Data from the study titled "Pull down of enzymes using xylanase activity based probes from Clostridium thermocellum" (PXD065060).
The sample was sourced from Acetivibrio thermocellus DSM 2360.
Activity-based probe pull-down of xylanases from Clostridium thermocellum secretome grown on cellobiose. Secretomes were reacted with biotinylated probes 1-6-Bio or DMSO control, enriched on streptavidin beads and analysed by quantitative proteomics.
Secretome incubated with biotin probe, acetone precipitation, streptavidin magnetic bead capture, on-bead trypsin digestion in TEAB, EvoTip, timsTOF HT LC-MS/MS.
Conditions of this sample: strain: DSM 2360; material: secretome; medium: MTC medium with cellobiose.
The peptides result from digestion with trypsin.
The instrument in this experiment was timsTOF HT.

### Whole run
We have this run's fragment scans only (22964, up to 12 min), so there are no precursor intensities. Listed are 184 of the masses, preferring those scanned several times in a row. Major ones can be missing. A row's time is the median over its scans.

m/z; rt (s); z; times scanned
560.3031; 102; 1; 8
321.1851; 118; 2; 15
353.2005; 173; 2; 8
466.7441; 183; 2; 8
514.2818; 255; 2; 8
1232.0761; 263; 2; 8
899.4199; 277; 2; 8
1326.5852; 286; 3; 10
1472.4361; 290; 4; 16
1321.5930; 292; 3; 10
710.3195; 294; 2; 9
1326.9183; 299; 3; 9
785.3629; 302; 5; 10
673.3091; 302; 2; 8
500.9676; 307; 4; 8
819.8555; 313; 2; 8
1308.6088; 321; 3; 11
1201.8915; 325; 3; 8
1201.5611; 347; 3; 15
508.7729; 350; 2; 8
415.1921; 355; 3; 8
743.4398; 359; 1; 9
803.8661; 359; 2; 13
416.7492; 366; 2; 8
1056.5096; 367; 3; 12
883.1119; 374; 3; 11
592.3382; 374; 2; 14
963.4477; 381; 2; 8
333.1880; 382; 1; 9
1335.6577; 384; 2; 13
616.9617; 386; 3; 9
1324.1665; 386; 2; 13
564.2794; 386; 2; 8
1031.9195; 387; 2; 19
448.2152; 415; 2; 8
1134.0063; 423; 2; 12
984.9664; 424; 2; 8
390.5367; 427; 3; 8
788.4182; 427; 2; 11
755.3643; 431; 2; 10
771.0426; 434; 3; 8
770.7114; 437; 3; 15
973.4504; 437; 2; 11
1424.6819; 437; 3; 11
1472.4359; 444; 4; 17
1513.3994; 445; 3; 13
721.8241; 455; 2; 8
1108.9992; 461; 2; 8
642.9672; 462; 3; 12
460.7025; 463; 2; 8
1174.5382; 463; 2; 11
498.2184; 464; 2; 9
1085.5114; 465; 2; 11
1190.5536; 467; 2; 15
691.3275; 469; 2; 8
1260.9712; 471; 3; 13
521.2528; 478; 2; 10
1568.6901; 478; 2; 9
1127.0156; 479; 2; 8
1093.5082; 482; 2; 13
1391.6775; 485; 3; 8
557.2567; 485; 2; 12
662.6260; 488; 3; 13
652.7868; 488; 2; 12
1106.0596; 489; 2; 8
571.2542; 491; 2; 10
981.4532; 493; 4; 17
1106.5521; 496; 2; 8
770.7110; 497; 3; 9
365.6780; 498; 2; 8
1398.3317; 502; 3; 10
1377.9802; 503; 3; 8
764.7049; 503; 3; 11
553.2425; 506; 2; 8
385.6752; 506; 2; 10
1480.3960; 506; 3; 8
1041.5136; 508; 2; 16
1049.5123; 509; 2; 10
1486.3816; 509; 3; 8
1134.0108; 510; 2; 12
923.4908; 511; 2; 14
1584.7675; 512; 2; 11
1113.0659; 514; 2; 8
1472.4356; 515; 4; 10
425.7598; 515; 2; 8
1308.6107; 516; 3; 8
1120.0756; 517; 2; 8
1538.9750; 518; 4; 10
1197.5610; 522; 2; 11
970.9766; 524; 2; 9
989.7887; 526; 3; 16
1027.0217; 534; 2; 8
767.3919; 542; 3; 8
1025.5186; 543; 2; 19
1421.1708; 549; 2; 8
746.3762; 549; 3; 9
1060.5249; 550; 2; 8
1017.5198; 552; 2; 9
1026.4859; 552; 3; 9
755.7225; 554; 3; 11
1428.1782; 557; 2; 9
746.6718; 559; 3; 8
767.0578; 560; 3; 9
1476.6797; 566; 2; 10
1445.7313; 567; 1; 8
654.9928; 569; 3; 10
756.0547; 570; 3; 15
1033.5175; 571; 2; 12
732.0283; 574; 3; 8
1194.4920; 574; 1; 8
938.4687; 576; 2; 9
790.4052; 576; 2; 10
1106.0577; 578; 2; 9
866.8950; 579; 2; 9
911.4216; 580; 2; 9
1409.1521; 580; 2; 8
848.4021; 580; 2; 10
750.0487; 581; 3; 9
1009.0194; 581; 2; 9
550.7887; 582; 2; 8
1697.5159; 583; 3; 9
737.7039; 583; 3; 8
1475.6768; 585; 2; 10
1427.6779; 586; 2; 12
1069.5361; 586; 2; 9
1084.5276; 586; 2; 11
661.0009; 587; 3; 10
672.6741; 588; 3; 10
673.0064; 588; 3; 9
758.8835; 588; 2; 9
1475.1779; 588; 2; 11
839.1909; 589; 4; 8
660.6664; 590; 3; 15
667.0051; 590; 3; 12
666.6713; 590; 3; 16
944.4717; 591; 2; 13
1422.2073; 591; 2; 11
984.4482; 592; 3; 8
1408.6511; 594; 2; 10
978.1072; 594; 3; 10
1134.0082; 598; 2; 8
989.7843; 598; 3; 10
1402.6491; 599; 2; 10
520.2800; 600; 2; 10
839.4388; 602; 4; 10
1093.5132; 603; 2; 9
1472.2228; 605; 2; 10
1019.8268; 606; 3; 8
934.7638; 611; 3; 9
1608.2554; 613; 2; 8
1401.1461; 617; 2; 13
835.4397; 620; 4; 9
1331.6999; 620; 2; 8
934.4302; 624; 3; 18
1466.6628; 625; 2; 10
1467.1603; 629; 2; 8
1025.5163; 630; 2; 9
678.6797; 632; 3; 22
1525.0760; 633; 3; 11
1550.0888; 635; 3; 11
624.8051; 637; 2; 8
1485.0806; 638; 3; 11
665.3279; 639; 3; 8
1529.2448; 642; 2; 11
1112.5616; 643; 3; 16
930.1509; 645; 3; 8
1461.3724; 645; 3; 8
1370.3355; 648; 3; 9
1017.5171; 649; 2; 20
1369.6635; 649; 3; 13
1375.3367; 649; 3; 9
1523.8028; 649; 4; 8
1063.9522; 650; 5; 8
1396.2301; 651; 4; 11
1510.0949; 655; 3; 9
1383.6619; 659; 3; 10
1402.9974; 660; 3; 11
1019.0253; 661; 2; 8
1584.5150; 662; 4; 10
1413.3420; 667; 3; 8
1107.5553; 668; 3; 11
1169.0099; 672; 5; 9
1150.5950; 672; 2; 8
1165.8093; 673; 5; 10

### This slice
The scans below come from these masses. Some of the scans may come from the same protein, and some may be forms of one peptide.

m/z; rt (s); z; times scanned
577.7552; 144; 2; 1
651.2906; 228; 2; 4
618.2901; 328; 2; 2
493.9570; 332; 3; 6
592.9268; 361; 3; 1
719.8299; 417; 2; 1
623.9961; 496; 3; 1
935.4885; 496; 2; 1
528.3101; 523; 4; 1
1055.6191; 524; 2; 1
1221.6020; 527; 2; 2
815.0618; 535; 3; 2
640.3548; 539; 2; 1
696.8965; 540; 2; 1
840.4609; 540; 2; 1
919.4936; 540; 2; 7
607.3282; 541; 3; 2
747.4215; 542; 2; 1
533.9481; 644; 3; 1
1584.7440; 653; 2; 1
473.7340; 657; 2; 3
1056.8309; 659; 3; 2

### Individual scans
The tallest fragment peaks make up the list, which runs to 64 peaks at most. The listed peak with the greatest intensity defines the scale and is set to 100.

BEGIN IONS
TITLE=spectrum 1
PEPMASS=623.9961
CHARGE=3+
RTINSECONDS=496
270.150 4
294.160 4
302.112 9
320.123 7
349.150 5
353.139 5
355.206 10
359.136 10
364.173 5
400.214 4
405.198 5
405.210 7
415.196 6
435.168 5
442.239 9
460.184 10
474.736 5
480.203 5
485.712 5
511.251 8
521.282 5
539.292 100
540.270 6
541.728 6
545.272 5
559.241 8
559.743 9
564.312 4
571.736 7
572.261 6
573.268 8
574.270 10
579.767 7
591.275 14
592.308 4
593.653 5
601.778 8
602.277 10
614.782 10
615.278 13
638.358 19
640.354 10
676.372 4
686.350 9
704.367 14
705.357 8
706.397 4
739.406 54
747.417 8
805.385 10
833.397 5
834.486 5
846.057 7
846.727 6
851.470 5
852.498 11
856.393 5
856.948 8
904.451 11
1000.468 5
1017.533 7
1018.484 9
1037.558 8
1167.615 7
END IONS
Peptide call: GTW[Dioxidation]TLLEGQLTVPSHAK
Confidence: 85%
Identified fragments: y3 355.21 | y4 442.24 | y5 539.29 | y5++ 270.15 | y6 638.36 | y7 739.41 | y8 852.50 | y10 1037.56 | y12++ 640.35 | y14++ 747.42 | b5 591.28 | b6 704.37 | b7 833.40 | b9 1018.48 | y5-H2O 521.28 | y8-H2O 834.49 | b3-H2O 359.14 | b4-H2O 460.18 | b5-H2O 573.27 | b6-H2O 686.35 | b9-H2O 1000.47 | a3 349.15 | int TW[Dioxidation]-H2O 302.11 | int TW[Dioxidation] 320.12

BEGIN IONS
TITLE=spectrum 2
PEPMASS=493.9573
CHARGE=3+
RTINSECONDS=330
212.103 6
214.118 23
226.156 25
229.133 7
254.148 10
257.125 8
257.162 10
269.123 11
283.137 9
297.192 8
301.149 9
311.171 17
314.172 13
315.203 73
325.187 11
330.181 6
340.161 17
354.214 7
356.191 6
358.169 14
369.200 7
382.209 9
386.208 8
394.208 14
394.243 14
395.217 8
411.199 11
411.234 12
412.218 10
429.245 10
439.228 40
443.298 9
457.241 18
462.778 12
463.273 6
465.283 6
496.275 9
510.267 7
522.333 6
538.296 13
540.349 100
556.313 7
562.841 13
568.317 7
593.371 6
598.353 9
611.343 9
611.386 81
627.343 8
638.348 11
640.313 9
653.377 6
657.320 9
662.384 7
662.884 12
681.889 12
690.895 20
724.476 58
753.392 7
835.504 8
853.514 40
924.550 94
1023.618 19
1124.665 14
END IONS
Peptide call: VGGAATVAELAPKPAK
Confidence: 99%
Identified fragments: y3 315.20 | y4 443.30 | y5 540.35 | y6 611.39 | y7 724.48 | y8 853.51 | y9 924.55 | y9++ 462.78 | y10 1023.62 | y11 1124.67 | y11++ 562.84 | y12++ 598.35 | y14++ 662.38 | y15++ 690.90 | b3 214.12 | b5 356.19 | b6 457.24 | b7 556.31 | b8 627.34 | y3-H2O 297.19 | y8-H2O 835.50 | y14-H2O++ 653.38 | y15-H2O++ 681.89 | b6-H2O 439.23 | b7-H2O 538.30 | a6 429.25 | int PK 226.16 | int GGAA 257.13 | int GAAT 301.15 | int AEL 314.17 | int APKP 394.24

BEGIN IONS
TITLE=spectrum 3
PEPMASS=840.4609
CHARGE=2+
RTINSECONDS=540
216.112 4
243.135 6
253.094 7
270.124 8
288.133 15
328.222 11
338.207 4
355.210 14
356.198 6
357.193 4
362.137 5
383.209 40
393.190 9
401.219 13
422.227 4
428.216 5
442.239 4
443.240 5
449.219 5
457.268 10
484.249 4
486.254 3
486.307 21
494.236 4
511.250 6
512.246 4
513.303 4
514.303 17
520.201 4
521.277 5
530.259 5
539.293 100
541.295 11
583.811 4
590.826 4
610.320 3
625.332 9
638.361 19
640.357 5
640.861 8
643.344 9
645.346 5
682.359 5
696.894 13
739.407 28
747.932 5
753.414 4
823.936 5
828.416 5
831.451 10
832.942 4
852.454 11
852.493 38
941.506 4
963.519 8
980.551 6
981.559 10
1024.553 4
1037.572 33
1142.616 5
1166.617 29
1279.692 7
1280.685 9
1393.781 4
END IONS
Relative to scan 1, this peptide measures about 190.06 Da lighter. The peaks in common include scan 1's y3, y4, y5, y6, y7, y8, y10 and y12++. Shifted by that mass: scan 1's b5 to 401.22 (b3 here), b6 to 514.30 (b4 here), b7 to 643.34 (b5 here), b9 to 828.42 (b7 here).
Peptide call: WTLLEGQLTVPSHAK
Confidence: 99%
Identified fragments: y3 355.21 | y4 442.24 | y5 539.29 | y6 638.36 | y7 739.41 | y8 852.49 | y9 980.55 | y10 1037.57 | y11 1166.62 | y11++ 583.81 | y12 1279.69 | y12++ 640.36 | y13++ 696.89 | b2 288.13 | b3 401.22 | b4 514.30 | b5 643.34 | b7 828.42 | b8 941.51 | y5-H2O 521.28 | y9-NH3 963.52 | b2-H2O 270.12 | b3-H2O 383.21 | b5-H2O 625.33 | b6-H2O 682.36 | b9-H2O 1024.55 | a4 486.31 | prec-H2O++ 831.45 | int LE 243.14 | int TLL 328.22 | int PSHA 393.19 | int LEGQ 428.22 | int TLLE 457.27 | y12++ M+1 640.86 | y12 M+1 1280.69

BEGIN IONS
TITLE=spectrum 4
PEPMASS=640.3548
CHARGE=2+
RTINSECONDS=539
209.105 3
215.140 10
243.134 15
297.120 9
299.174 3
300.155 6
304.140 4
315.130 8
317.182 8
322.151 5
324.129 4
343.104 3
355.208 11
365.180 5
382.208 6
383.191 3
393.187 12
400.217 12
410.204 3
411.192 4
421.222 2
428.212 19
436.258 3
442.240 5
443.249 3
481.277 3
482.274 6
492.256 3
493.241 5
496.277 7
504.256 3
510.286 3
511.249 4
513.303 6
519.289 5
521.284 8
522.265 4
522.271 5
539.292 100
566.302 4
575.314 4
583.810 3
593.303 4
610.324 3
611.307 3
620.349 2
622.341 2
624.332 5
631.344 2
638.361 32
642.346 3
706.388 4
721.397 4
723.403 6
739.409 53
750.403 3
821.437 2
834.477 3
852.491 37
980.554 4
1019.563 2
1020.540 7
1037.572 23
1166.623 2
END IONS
Relative to scan 3, this peptide measures about 400.21 Da lighter. The peaks in common include scan 3's y5, y6, y7, y8, y9, y10, y11 and y11++. Moved by the same mass: that scan's b5 to 243.13 (b2 here), b7 to 428.21 (b4 here).
Peptide call: LEGQLTVPSHAK
Confidence: 99%
Identified fragments: y3 355.21 | y4 442.24 | y5 539.29 | y6 638.36 | y7 739.41 | y8 852.49 | y9 980.55 | y10 1037.57 | y10++ 519.29 | y11 1166.62 | y11++ 583.81 | b2 243.13 | b3 300.16 | b4 428.21 | b6 642.35 | y5-H2O 521.28 | y5-NH3 522.27 | y6-H2O 620.35 | y7-H2O 721.40 | y8-H2O 834.48 | y10-H2O 1019.56 | y10-NH3 1020.54 | y10-H2O++ 510.29 | b4-H2O 410.20 | b4-NH3 411.19 | b6-H2O 624.33 | b7-H2O 723.40 | b8-NH3 821.44 | a2 215.14 | a4 400.22 | prec-H2O++ 631.34 | int HA 209.11 | int EGQ-H2O 297.12 | int GQL 299.17 | int PSH-H2O 304.14 | int EGQ 315.13 | int PSH 322.15 | int PSHA 393.19

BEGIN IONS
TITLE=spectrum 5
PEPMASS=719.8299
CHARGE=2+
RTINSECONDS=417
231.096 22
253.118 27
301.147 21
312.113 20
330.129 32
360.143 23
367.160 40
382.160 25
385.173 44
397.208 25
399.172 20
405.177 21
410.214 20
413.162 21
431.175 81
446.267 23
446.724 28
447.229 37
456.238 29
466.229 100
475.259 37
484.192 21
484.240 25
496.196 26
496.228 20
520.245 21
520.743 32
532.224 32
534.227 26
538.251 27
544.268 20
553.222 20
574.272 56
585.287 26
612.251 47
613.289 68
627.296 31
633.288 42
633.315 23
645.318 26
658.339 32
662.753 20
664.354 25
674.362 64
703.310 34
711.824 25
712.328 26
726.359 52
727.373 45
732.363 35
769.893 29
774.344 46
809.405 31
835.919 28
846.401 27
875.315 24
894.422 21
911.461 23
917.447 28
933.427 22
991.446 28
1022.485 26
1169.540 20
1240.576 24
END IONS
Peptide call: GPETVELTTEEAY
Confidence: 99%
Identified fragments: y2 253.12 | y3 382.16 | y5 612.25 | b4 385.17 | b5 484.24 | b6 613.29 | b7 726.36 | b4-H2O 367.16 | b5-H2O 466.23 | b8-H2O 809.41 | a6 585.29 | int EEA 330.13 | int TEE 360.14 | int TEEA 431.18

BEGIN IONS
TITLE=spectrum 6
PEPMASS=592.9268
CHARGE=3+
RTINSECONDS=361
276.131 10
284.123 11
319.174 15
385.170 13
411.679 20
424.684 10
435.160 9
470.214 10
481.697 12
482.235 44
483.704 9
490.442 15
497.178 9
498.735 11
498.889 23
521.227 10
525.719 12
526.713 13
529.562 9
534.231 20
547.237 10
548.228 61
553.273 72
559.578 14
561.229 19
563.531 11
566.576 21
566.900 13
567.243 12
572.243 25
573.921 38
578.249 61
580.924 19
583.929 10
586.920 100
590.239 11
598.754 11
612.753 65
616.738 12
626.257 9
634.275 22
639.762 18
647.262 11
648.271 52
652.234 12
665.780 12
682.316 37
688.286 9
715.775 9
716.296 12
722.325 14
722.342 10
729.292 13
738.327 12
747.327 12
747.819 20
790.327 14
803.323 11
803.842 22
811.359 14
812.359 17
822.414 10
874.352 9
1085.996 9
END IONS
Peptide call: GPETVELTTEEAYSGR with a calcium ion in place of two protons (+37.947 Da); the site is not settled
Confidence: 90%
Identified fragments: y3 319.17 | y4 482.24 | y5 553.27 | y6 682.32 | y7 811.36 | y11++ 647.26 | y13++ 747.33 | y15+++ 573.92 | b3 284.12 | b4 385.17 | y12-NH3++ 688.29 | y13-H2O++ 738.33 | prec-H2O+++ 586.92

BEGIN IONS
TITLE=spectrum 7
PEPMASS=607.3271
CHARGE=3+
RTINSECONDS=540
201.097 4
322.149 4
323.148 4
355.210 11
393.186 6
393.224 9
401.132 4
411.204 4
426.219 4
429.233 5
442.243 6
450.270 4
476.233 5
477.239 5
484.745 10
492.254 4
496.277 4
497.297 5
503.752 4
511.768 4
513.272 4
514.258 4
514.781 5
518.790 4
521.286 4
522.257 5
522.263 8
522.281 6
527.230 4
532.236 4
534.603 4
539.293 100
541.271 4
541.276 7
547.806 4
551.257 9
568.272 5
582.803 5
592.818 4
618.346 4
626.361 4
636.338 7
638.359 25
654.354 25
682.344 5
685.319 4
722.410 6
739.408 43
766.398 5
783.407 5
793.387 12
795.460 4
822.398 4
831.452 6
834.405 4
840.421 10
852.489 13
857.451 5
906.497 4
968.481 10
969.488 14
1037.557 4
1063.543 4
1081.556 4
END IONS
Compared with scan 1, the neutral mass is about 50.01 Da lighter. Recurring here: that scan's y3, y4, y5, y6, y7, y8 and y10. Shifted by that mass: scan 1's b5 to 541.28, b6 to 654.35, b7 to 783.41, b9 to 968.48.
Peptide call: GTWT[Dehydrated]LLEGQLTVPSHAK
Confidence: 75%
Could also be: GT[Dehydrated]WTLLEGQLTVPSHAK 10%
The doubt is over which residue is modified.
Identified fragments for the first candidate: y3 355.21 | y4 442.24 | y5 539.29 | y6 638.36 | y7 739.41 | y8 852.49 | y10 1037.56 | y15++ 831.45 | b5 541.28 | b6 654.35 | b7 783.41 | b8 840.42 | b9 968.48 | b10 1081.56 | y5-H2O 521.29 | y5-NH3 522.26 | b6-H2O 636.34 | b8-H2O 822.40 | b10-H2O 1063.54 | a6 626.36 | int PSH 322.15 | int PSHA 393.19

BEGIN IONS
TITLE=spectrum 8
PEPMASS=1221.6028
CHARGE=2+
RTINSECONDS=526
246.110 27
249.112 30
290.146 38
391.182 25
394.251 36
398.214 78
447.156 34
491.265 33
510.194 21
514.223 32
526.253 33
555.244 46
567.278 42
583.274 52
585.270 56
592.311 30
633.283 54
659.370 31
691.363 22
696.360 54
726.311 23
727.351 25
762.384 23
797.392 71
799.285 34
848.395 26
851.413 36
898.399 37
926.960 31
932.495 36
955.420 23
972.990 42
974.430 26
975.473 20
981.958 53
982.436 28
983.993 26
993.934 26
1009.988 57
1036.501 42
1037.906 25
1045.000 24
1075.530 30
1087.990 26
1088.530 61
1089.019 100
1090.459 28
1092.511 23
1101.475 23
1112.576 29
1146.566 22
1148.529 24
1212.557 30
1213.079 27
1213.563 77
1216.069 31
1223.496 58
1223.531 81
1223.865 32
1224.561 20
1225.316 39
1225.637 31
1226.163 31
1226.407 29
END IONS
Peptide call: TSTWNGPMVDKTDVLTLGESYK
Confidence: 90%
Identified fragments: y4 526.25 | y5 583.27 | y6 696.36 | y7 797.39 | y11 1225.64 | y17++ 926.96 | y18++ 983.99 | b9 974.43 | b21++ 1148.53 | y18-NH3++ 975.47 | b7-H2O 726.31 | prec-NH3++ 1213.08

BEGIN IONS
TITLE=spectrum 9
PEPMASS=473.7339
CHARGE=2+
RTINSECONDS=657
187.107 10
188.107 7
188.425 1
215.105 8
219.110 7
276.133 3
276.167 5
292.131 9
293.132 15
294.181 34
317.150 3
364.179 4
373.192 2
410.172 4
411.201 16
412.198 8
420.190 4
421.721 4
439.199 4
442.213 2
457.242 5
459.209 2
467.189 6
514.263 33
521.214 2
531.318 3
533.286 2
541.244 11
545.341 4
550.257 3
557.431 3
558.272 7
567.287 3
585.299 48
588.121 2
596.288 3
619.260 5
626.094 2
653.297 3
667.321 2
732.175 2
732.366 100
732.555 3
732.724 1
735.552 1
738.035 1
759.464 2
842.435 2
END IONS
Peptide call: DVFAGYFK
Confidence: 99%
Identified fragments: y2 294.18 | y3 457.24 | y4 514.26 | y5 585.30 | y6 732.37 | b2 215.11 | b6 653.30 | y2-H2O 276.17 | a2 187.11 | int FA 219.11 | int FAG 276.13 | int FAGY 439.20

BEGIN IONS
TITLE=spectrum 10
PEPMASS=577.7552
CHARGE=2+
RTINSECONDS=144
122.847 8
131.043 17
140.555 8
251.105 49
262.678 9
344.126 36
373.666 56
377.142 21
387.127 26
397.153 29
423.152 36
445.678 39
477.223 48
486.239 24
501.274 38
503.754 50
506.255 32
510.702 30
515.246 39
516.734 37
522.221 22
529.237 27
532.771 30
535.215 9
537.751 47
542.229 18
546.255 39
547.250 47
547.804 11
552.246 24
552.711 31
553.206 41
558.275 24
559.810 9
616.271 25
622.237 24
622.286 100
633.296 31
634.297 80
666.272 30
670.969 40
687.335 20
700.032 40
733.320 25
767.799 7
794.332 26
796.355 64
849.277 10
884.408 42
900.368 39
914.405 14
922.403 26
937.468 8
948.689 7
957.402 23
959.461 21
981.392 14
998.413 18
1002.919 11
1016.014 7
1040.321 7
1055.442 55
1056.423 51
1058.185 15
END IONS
Peptide call: VGDSYSNEQR
Confidence: 99%
Identified fragments: y4 546.26 | y5 633.30 | y6 796.36 | y8 998.41 | y9 1055.44 | b5 522.22 | y4-NH3 529.24 | y5-NH3 616.27 | y8-NH3 981.39

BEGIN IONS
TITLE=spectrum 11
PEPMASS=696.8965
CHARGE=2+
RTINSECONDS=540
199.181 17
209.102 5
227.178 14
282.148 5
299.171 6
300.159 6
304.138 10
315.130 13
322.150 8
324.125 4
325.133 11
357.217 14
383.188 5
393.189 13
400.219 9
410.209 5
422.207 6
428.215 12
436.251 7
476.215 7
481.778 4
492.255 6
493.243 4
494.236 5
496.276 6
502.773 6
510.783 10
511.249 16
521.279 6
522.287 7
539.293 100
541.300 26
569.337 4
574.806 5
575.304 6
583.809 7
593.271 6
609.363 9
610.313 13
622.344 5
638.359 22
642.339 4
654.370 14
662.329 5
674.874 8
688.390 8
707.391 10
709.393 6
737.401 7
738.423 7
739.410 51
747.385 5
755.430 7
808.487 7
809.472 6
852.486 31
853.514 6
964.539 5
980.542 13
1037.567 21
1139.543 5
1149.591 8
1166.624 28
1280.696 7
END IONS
Relative to scan 4, this peptide measures about 113.08 Da heavier. Recurring here: scan 4's y5, y6, y7, y8, y9, y10, y11 and y11++. Shifted by that mass: that scan's b4 to 541.30 (b5 here), b6 to 755.43 (b7 here).
Peptide call: LLEGQLTVPSHAK
Confidence: 99%
Identified fragments: y5 539.29 | y6 638.36 | y7 739.41 | y8 852.49 | y9 980.54 | y10 1037.57 | y11 1166.62 | y11++ 583.81 | b2 227.18 | b5 541.30 | b6 654.37 | b7 755.43 | y5-H2O 521.28 | y9-H2O++ 481.78 | y10-NH3++ 510.78 | y11-NH3 1149.59 | y11-H2O++ 574.81 | y11-NH3++ 575.30 | a2 199.18 | prec-NH3++ 688.39 | int HA 209.10 | int GQL 299.17 | int PSH-H2O 304.14 | int EGQ 315.13 | int PSH 322.15 | int PSHA 393.19 | int GQLT 400.22 | int LEGQ 428.22

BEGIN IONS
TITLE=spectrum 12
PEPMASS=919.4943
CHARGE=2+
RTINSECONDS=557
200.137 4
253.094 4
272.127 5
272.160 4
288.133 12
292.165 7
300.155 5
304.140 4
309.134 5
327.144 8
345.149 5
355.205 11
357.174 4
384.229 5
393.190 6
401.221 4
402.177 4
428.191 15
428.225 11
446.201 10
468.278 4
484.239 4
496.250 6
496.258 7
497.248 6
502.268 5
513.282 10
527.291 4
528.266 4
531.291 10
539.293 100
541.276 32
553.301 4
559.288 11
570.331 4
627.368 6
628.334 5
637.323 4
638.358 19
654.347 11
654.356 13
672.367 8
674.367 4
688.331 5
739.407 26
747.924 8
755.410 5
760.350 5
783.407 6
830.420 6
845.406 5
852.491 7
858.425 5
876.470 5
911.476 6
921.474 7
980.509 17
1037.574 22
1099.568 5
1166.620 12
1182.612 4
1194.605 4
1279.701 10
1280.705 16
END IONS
Relative to scan 1, the neutral mass is about 31.99 Da lighter. The peaks in common include that scan's y3, y5, y6, y7, y8 and y10. Shifted by that mass: that scan's b5 to 559.29, b6 to 672.37.
Peptide call: GTWTLLEGQLTVPSHAK
Confidence: 99%
Identified fragments: y3 355.21 | y5 539.29 | y6 638.36 | y7 739.41 | y8 852.49 | y10 1037.57 | y11 1166.62 | y12 1279.70 | b4 446.20 | b5 559.29 | b6 672.37 | b8 858.43 | b10 1099.57 | y2-H2O 200.14 | b3-H2O 327.14 | b4-H2O 428.19 | b5-H2O 541.28 | b6-H2O 654.36 | b7-H2O 783.41 | b11-H2O 1182.61 | a5 531.29 | int TW 288.13 | int LEG 300.16 | int PSHA 393.19 | int TWTL 502.27

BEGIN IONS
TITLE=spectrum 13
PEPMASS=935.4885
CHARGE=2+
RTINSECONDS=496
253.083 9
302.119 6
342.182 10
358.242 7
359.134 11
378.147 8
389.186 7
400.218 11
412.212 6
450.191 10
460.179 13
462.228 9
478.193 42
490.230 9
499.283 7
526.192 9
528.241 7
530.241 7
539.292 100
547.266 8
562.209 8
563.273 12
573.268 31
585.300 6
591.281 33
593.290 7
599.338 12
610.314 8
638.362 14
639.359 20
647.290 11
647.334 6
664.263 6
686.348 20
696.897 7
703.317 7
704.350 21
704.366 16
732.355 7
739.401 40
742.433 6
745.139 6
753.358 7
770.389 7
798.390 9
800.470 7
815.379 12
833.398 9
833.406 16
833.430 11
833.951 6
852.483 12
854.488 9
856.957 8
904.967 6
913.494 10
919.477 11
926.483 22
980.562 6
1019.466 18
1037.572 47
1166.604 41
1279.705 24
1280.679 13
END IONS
The same neutral mass as scan 1, in a different charge state and at about the same time. Shared peaks include scan 1's b5, b6, b7, y5, y6, y7, y8 and y10.
Peptide call: GTW[Dioxidation]TLLEGQLTVPSHAK
Confidence: 85%
Identified fragments: y5 539.29 | y6 638.36 | y7 739.40 | y8 852.48 | y9 980.56 | y10 1037.57 | y11 1166.60 | y12 1279.71 | y13++ 696.90 | b4 478.19 | b5 591.28 | b6 704.37 | b7 833.41 | b3-H2O 359.13 | b4-H2O 460.18 | b5-H2O 573.27 | b6-H2O 686.35 | b7-H2O 815.38 | prec-H2O++ 926.48 | int GQLT 400.22

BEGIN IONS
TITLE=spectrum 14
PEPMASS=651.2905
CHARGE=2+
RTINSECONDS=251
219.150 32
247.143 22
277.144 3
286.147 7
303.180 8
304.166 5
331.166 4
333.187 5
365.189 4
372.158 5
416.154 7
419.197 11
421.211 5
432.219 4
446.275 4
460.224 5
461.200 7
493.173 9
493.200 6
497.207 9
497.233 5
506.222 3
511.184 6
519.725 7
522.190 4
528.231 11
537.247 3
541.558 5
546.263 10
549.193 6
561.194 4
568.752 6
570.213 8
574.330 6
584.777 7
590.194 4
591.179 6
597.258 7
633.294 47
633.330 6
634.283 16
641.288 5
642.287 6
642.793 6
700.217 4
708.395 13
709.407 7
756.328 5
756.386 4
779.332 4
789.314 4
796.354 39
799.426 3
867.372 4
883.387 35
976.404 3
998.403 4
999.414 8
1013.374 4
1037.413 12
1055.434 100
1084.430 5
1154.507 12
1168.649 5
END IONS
Against scan 10, the neutral mass is about 147.07 Da heavier. Recurring here: scan 10's y4, y5, y6, y8 and y9.
Peptide call: FVGDSYSNEQR
Confidence: 99%
Identified fragments: y2 303.18 | y3 432.22 | y4 546.26 | y5 633.29 | y6 796.35 | y7 883.39 | y8 998.40 | y9 1055.43 | y9++ 528.23 | y10 1154.51 | b2 247.14 | b3 304.17 | b4 419.20 | b5 506.22 | b7 756.33 | b9 999.41 | y2-NH3 286.15 | y6-NH3 779.33 | y9-H2O 1037.41 | y10-H2O++ 568.75 | a2 219.15 | prec-H2O++ 642.29 | prec-H2O++ M+1 642.79

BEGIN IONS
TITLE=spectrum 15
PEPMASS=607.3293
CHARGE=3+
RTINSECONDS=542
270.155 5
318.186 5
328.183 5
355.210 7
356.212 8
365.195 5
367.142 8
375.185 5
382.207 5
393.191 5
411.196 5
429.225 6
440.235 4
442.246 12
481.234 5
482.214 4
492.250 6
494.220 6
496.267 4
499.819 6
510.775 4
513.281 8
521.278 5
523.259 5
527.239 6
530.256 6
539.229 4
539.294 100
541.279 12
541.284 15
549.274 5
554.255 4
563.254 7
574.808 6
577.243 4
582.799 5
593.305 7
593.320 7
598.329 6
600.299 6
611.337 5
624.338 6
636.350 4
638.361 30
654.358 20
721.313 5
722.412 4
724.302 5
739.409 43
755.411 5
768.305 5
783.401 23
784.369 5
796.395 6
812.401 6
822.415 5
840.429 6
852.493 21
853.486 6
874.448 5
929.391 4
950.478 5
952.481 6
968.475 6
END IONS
Peptide call: GT[Dehydrated]WTLLEGQLTVPSHAK
Confidence: 40%
Could also be: GTWT[Dehydrated]LLEGQLTVPSHAK 30%; GTWTLLE[Dehydrated]GQLTVPSHAK 15%
The doubt is over which residue is modified.
Identified fragments for the first candidate: y3 355.21 | y4 442.25 | y5 539.29 | y5++ 270.16 | y6 638.36 | y7 739.41 | y8 852.49 | b5 541.28 | b6 654.36 | b7 783.40 | b8 840.43 | b9 968.48 | y5-H2O 521.28 | y10-NH3++ 510.78 | y11-H2O++ 574.81 | b5-H2O 523.26 | b6-H2O 636.35 | b8-H2O 822.42 | b9-H2O 950.48 | a5 513.28 | a7 755.41 | int PSHA 393.19

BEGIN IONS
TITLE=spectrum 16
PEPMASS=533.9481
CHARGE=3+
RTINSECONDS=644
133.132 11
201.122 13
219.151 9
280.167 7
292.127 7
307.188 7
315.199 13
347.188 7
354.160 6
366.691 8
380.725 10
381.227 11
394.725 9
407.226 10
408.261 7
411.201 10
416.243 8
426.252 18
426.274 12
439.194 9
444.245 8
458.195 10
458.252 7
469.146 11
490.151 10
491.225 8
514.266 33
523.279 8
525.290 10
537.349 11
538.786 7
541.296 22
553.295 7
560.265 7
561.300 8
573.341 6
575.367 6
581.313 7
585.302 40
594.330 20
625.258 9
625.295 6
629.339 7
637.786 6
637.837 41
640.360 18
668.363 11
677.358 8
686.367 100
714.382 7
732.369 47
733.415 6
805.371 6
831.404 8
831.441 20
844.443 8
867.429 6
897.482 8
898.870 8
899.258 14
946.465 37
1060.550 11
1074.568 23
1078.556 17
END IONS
Against scan 9, the neutral mass is about 653.37 Da heavier. Shared peaks include that scan's y4, y5 and y6.
Peptide call: DIPSLKDVFAGYFK
Confidence: 99%
Identified fragments: y4 514.27 | y5 585.30 | y6 732.37 | y6++ 366.69 | y7 831.44 | y8 946.47 | y9 1074.57 | y10++ 594.33 | y11++ 637.84 | y12++ 686.37 | y12-H2O++ 677.36 | a2 201.12 | int AGY 292.13 | int PSLK 426.27 | int FAGY 439.19 | int SLKD 444.25 | int PSLKD 541.30

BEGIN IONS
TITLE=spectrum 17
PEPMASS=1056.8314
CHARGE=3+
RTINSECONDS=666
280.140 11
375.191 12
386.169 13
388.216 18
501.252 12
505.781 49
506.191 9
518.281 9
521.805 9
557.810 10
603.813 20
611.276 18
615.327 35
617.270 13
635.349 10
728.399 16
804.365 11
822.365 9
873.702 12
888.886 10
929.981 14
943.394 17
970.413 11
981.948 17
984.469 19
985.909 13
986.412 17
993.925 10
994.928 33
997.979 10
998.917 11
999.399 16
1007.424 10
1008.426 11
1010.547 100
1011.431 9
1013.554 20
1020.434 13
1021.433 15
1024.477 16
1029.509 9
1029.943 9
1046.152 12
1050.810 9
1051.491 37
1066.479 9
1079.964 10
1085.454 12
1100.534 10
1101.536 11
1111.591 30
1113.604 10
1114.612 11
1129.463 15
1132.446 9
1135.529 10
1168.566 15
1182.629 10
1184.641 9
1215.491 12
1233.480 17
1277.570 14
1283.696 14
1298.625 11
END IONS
Peptide call: NSPSPQDLMDFYIDDFTATPANLPEIEK
Confidence: 90%
Identified fragments: y4 518.28 | y5 615.33 | y9 1010.55 | y9++ 505.78 | y10 1111.59 | y11 1182.63 | y12 1283.70 | b4 386.17 | b6 611.28 | b9 970.41 | b10 1085.45 | y4-NH3 501.25 | b8-NH3 822.37 | b11-NH3 1215.49 | prec-H2O+++ 1050.81

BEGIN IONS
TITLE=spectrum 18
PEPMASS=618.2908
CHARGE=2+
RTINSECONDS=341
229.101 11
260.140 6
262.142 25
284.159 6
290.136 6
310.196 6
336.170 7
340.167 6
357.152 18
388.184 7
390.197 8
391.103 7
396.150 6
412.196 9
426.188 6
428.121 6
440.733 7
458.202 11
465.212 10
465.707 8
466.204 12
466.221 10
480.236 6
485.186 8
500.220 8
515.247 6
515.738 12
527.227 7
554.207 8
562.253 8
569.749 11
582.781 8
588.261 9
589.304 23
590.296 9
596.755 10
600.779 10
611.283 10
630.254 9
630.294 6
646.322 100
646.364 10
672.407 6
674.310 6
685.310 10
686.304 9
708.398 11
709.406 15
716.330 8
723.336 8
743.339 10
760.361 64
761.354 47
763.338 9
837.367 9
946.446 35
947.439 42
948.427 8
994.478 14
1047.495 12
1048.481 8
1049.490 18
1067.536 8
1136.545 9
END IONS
Peptide call: TSTWNGPMVDK
Confidence: 99%
Identified fragments: y2 262.14 | y5 589.30 | y6 646.32 | y7 760.36 | y8 946.45 | y9 1047.50 | b3 290.14 | y7-NH3 743.34 | y8-NH3++ 465.21 | y9-H2O++ 515.25 | y9-NH3++ 515.74 | b4-H2O 458.20 | b6-NH3 630.25

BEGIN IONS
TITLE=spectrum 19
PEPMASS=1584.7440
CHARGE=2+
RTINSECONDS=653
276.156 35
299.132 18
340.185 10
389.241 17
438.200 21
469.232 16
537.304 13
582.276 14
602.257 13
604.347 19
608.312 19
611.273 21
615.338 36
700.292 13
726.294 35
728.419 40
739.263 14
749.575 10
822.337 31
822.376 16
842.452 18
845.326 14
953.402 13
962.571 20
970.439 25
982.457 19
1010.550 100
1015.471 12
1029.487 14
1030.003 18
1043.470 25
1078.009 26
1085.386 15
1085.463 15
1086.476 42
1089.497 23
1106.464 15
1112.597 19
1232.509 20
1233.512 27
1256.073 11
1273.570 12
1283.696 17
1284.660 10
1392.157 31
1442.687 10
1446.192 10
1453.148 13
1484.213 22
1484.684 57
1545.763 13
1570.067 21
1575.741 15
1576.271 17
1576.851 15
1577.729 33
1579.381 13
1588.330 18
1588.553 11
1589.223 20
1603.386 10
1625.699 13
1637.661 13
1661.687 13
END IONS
The same neutral mass as scan 17, in a different charge state and at about the same time. Shared peaks include scan 17's b6, b10, y5, y9 and y12.
Peptide call: NSPSPQDLMDFYIDDFTATPANLPEIEK
Confidence: 99%
Identified fragments: y2 276.16 | y3 389.24 | y5 615.34 | y6 728.42 | y7 842.45 | y9 1010.55 | y12 1283.70 | y14 1545.76 | y24++ 1392.16 | y26++ 1484.21 | b3 299.13 | b6 611.27 | b7 726.29 | b9 970.44 | b10 1085.46 | b11 1232.51 | b8-NH3 822.38 | b9-NH3 953.40 | prec-H2O++ 1575.74 | int LPE 340.19 | int PEIE 469.23 | int PQDLMD 700.29 | b11 M+1 1233.51

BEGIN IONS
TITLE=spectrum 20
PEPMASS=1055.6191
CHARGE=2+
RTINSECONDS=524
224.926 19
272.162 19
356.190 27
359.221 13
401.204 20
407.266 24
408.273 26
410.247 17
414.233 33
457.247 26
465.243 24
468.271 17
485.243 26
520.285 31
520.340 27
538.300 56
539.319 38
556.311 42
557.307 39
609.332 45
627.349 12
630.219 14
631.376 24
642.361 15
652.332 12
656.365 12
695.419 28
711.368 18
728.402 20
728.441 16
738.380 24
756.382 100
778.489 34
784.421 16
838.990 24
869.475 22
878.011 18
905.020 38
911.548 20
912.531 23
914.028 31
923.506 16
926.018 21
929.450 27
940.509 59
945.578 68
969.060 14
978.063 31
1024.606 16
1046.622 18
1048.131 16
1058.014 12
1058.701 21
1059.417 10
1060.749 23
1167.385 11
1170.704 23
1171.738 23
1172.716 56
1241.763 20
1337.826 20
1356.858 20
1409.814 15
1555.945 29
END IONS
Relative to scan 2, this peptide measures about 630.37 Da heavier. Recurring here: scan 2's b5, b6, b7 and b8. Shifted by that mass, divided by the ion's charge: that scan's y3 to 945.58 (y8 here), y5 to 1170.70 (y10 here), y6 to 1241.76 (y11 here), y11++ to 878.01 (y16++ here).
Peptide call: VGGAATVAELAPKPAKELFLK
Confidence: 99%
Identified fragments: y3 407.27 | y4 520.34 | y8 945.58 | y10 1170.70 | y11 1241.76 | y16++ 878.01 | b5 356.19 | b6 457.25 | b7 556.31 | b8 627.35 | b9 756.38 | b10 869.48 | b11 940.51 | b19++ 926.02 | y5-H2O 631.38 | y12-NH3 1337.83 | y17-NH3++ 905.02 | y19-NH3++ 969.06 | b7-H2O 538.30 | b8-H2O 609.33 | b9-H2O 738.38 | prec-H2O++ 1046.62 | int ATV 272.16 | int TVAE 401.20 | int PAKEL 539.32

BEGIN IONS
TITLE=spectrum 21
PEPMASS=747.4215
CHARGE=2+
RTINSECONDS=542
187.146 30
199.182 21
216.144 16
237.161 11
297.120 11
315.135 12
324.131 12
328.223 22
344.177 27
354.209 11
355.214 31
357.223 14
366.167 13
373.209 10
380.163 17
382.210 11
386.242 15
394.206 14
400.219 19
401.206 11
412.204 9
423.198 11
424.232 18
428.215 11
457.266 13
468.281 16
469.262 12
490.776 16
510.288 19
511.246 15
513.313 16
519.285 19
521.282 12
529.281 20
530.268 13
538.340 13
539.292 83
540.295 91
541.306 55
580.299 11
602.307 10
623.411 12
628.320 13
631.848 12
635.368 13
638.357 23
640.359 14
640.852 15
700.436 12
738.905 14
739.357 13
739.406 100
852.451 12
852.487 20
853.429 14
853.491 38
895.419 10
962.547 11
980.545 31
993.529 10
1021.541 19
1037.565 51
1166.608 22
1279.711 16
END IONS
Against scan 11, the neutral mass is about 101.05 Da heavier. Recurring here: that scan's y5, y6, y7, y8, y9, y10 and y11. Shifted by that mass: scan 11's b2 to 328.22 (b3 here).
Peptide call: TLLEGQLTVPSHAK
Confidence: 99%
Identified fragments: y3 355.21 | y5 539.29 | y6 638.36 | y7 739.41 | y8 852.49 | y9 980.55 | y9++ 490.78 | y10 1037.57 | y10++ 519.29 | y11 1166.61 | y12 1279.71 | y12++ 640.36 | b3 328.22 | b4 457.27 | y4-H2O 424.23 | y5-H2O 521.28 | y9-H2O 962.55 | y10-H2O++ 510.29 | y12-NH3++ 631.85 | a2 187.15 | prec-NH3++ 738.91 | int GQLT 400.22 | int LEGQ 428.22

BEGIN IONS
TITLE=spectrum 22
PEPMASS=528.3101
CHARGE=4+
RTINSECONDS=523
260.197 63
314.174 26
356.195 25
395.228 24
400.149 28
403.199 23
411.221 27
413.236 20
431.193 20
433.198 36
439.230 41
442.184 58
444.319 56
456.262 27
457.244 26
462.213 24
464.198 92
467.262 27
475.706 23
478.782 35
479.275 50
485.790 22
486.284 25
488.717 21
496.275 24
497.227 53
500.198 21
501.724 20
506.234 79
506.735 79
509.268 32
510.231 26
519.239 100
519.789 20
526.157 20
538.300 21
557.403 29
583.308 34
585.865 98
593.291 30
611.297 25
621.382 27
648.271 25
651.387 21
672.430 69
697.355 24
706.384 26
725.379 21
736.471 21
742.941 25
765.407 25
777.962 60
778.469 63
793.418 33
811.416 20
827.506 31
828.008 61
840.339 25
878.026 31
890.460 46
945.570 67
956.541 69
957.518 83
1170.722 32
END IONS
Same neutral mass as scan 20, in a different charge state and at about the same time. Shared peaks include scan 20's b5, b6, y8, y10 and y16++.
Peptide call: VGGAATVAELAPKPAKELFLK
Confidence: 90%
Identified fragments: y2 260.20 | y8 945.57 | y10 1170.72 | y10++ 585.87 | y11++ 621.38 | y14++ 777.96 | y15++ 827.51 | y16++ 878.03 | b5 356.20 | b6 457.24 | b6-H2O 439.23 | b7-H2O 538.30 | int AEL 314.17 | int ELAP 411.22 | int VAEL 413.24 | y14++ M+1 778.47 | y15++ M+1 828.01

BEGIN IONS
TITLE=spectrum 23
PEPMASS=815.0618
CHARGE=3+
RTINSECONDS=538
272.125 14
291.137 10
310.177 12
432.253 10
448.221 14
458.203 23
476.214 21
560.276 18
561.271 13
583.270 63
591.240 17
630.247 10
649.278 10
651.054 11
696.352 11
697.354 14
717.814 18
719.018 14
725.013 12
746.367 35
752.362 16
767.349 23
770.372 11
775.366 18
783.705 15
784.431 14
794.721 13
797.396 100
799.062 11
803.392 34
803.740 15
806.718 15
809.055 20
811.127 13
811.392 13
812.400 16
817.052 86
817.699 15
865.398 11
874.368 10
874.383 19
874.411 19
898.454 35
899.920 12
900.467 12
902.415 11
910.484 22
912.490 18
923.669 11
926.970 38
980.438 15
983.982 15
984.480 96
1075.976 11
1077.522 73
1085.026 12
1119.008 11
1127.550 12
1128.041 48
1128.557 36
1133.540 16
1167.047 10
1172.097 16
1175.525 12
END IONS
Relative to scan 8, the neutral mass is about 0.97 Da heavier. Recurring here: scan 8's y5, y6, y7 and y17++. Shifted by that mass, divided by the ion's charge: that scan's y18++ to 984.48.
Peptide call: TSTWN[Deamidated]GPMVDKTDVLTLGESYK
Confidence: 99%
Identified fragments: y2 310.18 | y5 583.27 | y6 696.35 | y7 797.40 | y8 910.48 | y16++ 898.45 | y17++ 926.97 | y18++ 984.48 | y19++ 1077.52 | y20++ 1128.04 | y20+++ 752.36 | b4 476.21 | b5 591.24 | b13++ 717.81 | b14++ 767.35 | b16++ 874.41 | b3-H2O 272.13 | b4-H2O 458.20 | b6-H2O 630.25 | b16-H2O++ 865.40 | prec-H2O+++ 809.06

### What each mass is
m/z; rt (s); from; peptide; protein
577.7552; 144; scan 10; VGDSYSNEQR; Beta-xylanase (A3DGI0)
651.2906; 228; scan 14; FVGDSYSNEQR; Beta-xylanase (A3DGI0)
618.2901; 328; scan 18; TSTWNGPMVDK; Beta-xylanase (A3DGI0)
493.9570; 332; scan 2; VGGAATVAELAPKPAK; Beta-xylanase (A3DGI0)
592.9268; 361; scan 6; GPETVELTTEEAYSGR + a calcium ion in place of two protons (+37.947 Da) (site open); Beta-xylanase (A3DGI0)
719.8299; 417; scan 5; GPETVELTTEEAY; Beta-xylanase (A3DGI0)
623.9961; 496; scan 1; GTW[Dioxidation]TLLEGQLTVPSHAK; Beta-xylanase (A3DGI0)
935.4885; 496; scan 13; GTW[Dioxidation]TLLEGQLTVPSHAK; Beta-xylanase (A3DGI0)
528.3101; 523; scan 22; VGGAATVAELAPKPAKELFLK; Beta-xylanase (A3DGI0)
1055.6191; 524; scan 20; VGGAATVAELAPKPAKELFLK; Beta-xylanase (A3DGI0)
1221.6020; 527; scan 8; TSTWNGPMVDKTDVLTLGESYK; Beta-xylanase (A3DGI0)
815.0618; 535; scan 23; TSTWN[Deamidated]GPMVDKTDVLTLGESYK; Beta-xylanase (A3DGI0)
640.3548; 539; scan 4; LEGQLTVPSHAK; Beta-xylanase (A3DGI0)
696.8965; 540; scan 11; LLEGQLTVPSHAK; Beta-xylanase (A3DGI0)
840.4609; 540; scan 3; WTLLEGQLTVPSHAK; Beta-xylanase (A3DGI0)
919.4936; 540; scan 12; GTWTLLEGQLTVPSHAK; Beta-xylanase (A3DGI0)
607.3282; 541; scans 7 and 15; GTWT[Dehydrated]LLEGQLTVPSHAK (site uncertain); Beta-xylanase (A3DGI0)
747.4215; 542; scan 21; TLLEGQLTVPSHAK; Beta-xylanase (A3DGI0)
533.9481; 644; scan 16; DIPSLKDVFAGYFK; Beta-xylanase (A3DGI0)
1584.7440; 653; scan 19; NSPSPQDLMDFYIDDFTATPANLPEIEK; Beta-xylanase (A3DGI0)
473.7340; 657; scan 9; DVFAGYFK; Beta-xylanase (A3DGI0)
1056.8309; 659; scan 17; NSPSPQDLMDFYIDDFTATPANLPEIEK; Beta-xylanase (A3DGI0)

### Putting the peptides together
- Scans 1, 2, 3, 4, 5, 6, 7, 8, 9, 10, 11, 12, 13, 14, 15, 16, 17, 18, 19, 20, 21, 22 and 23: 16 peptides of Beta-xylanase (Cthe_1838, A3DGI0). These scans cover residues 51-66, 75-96, 103-113, 139-155 and 167-229 of its 619 residues.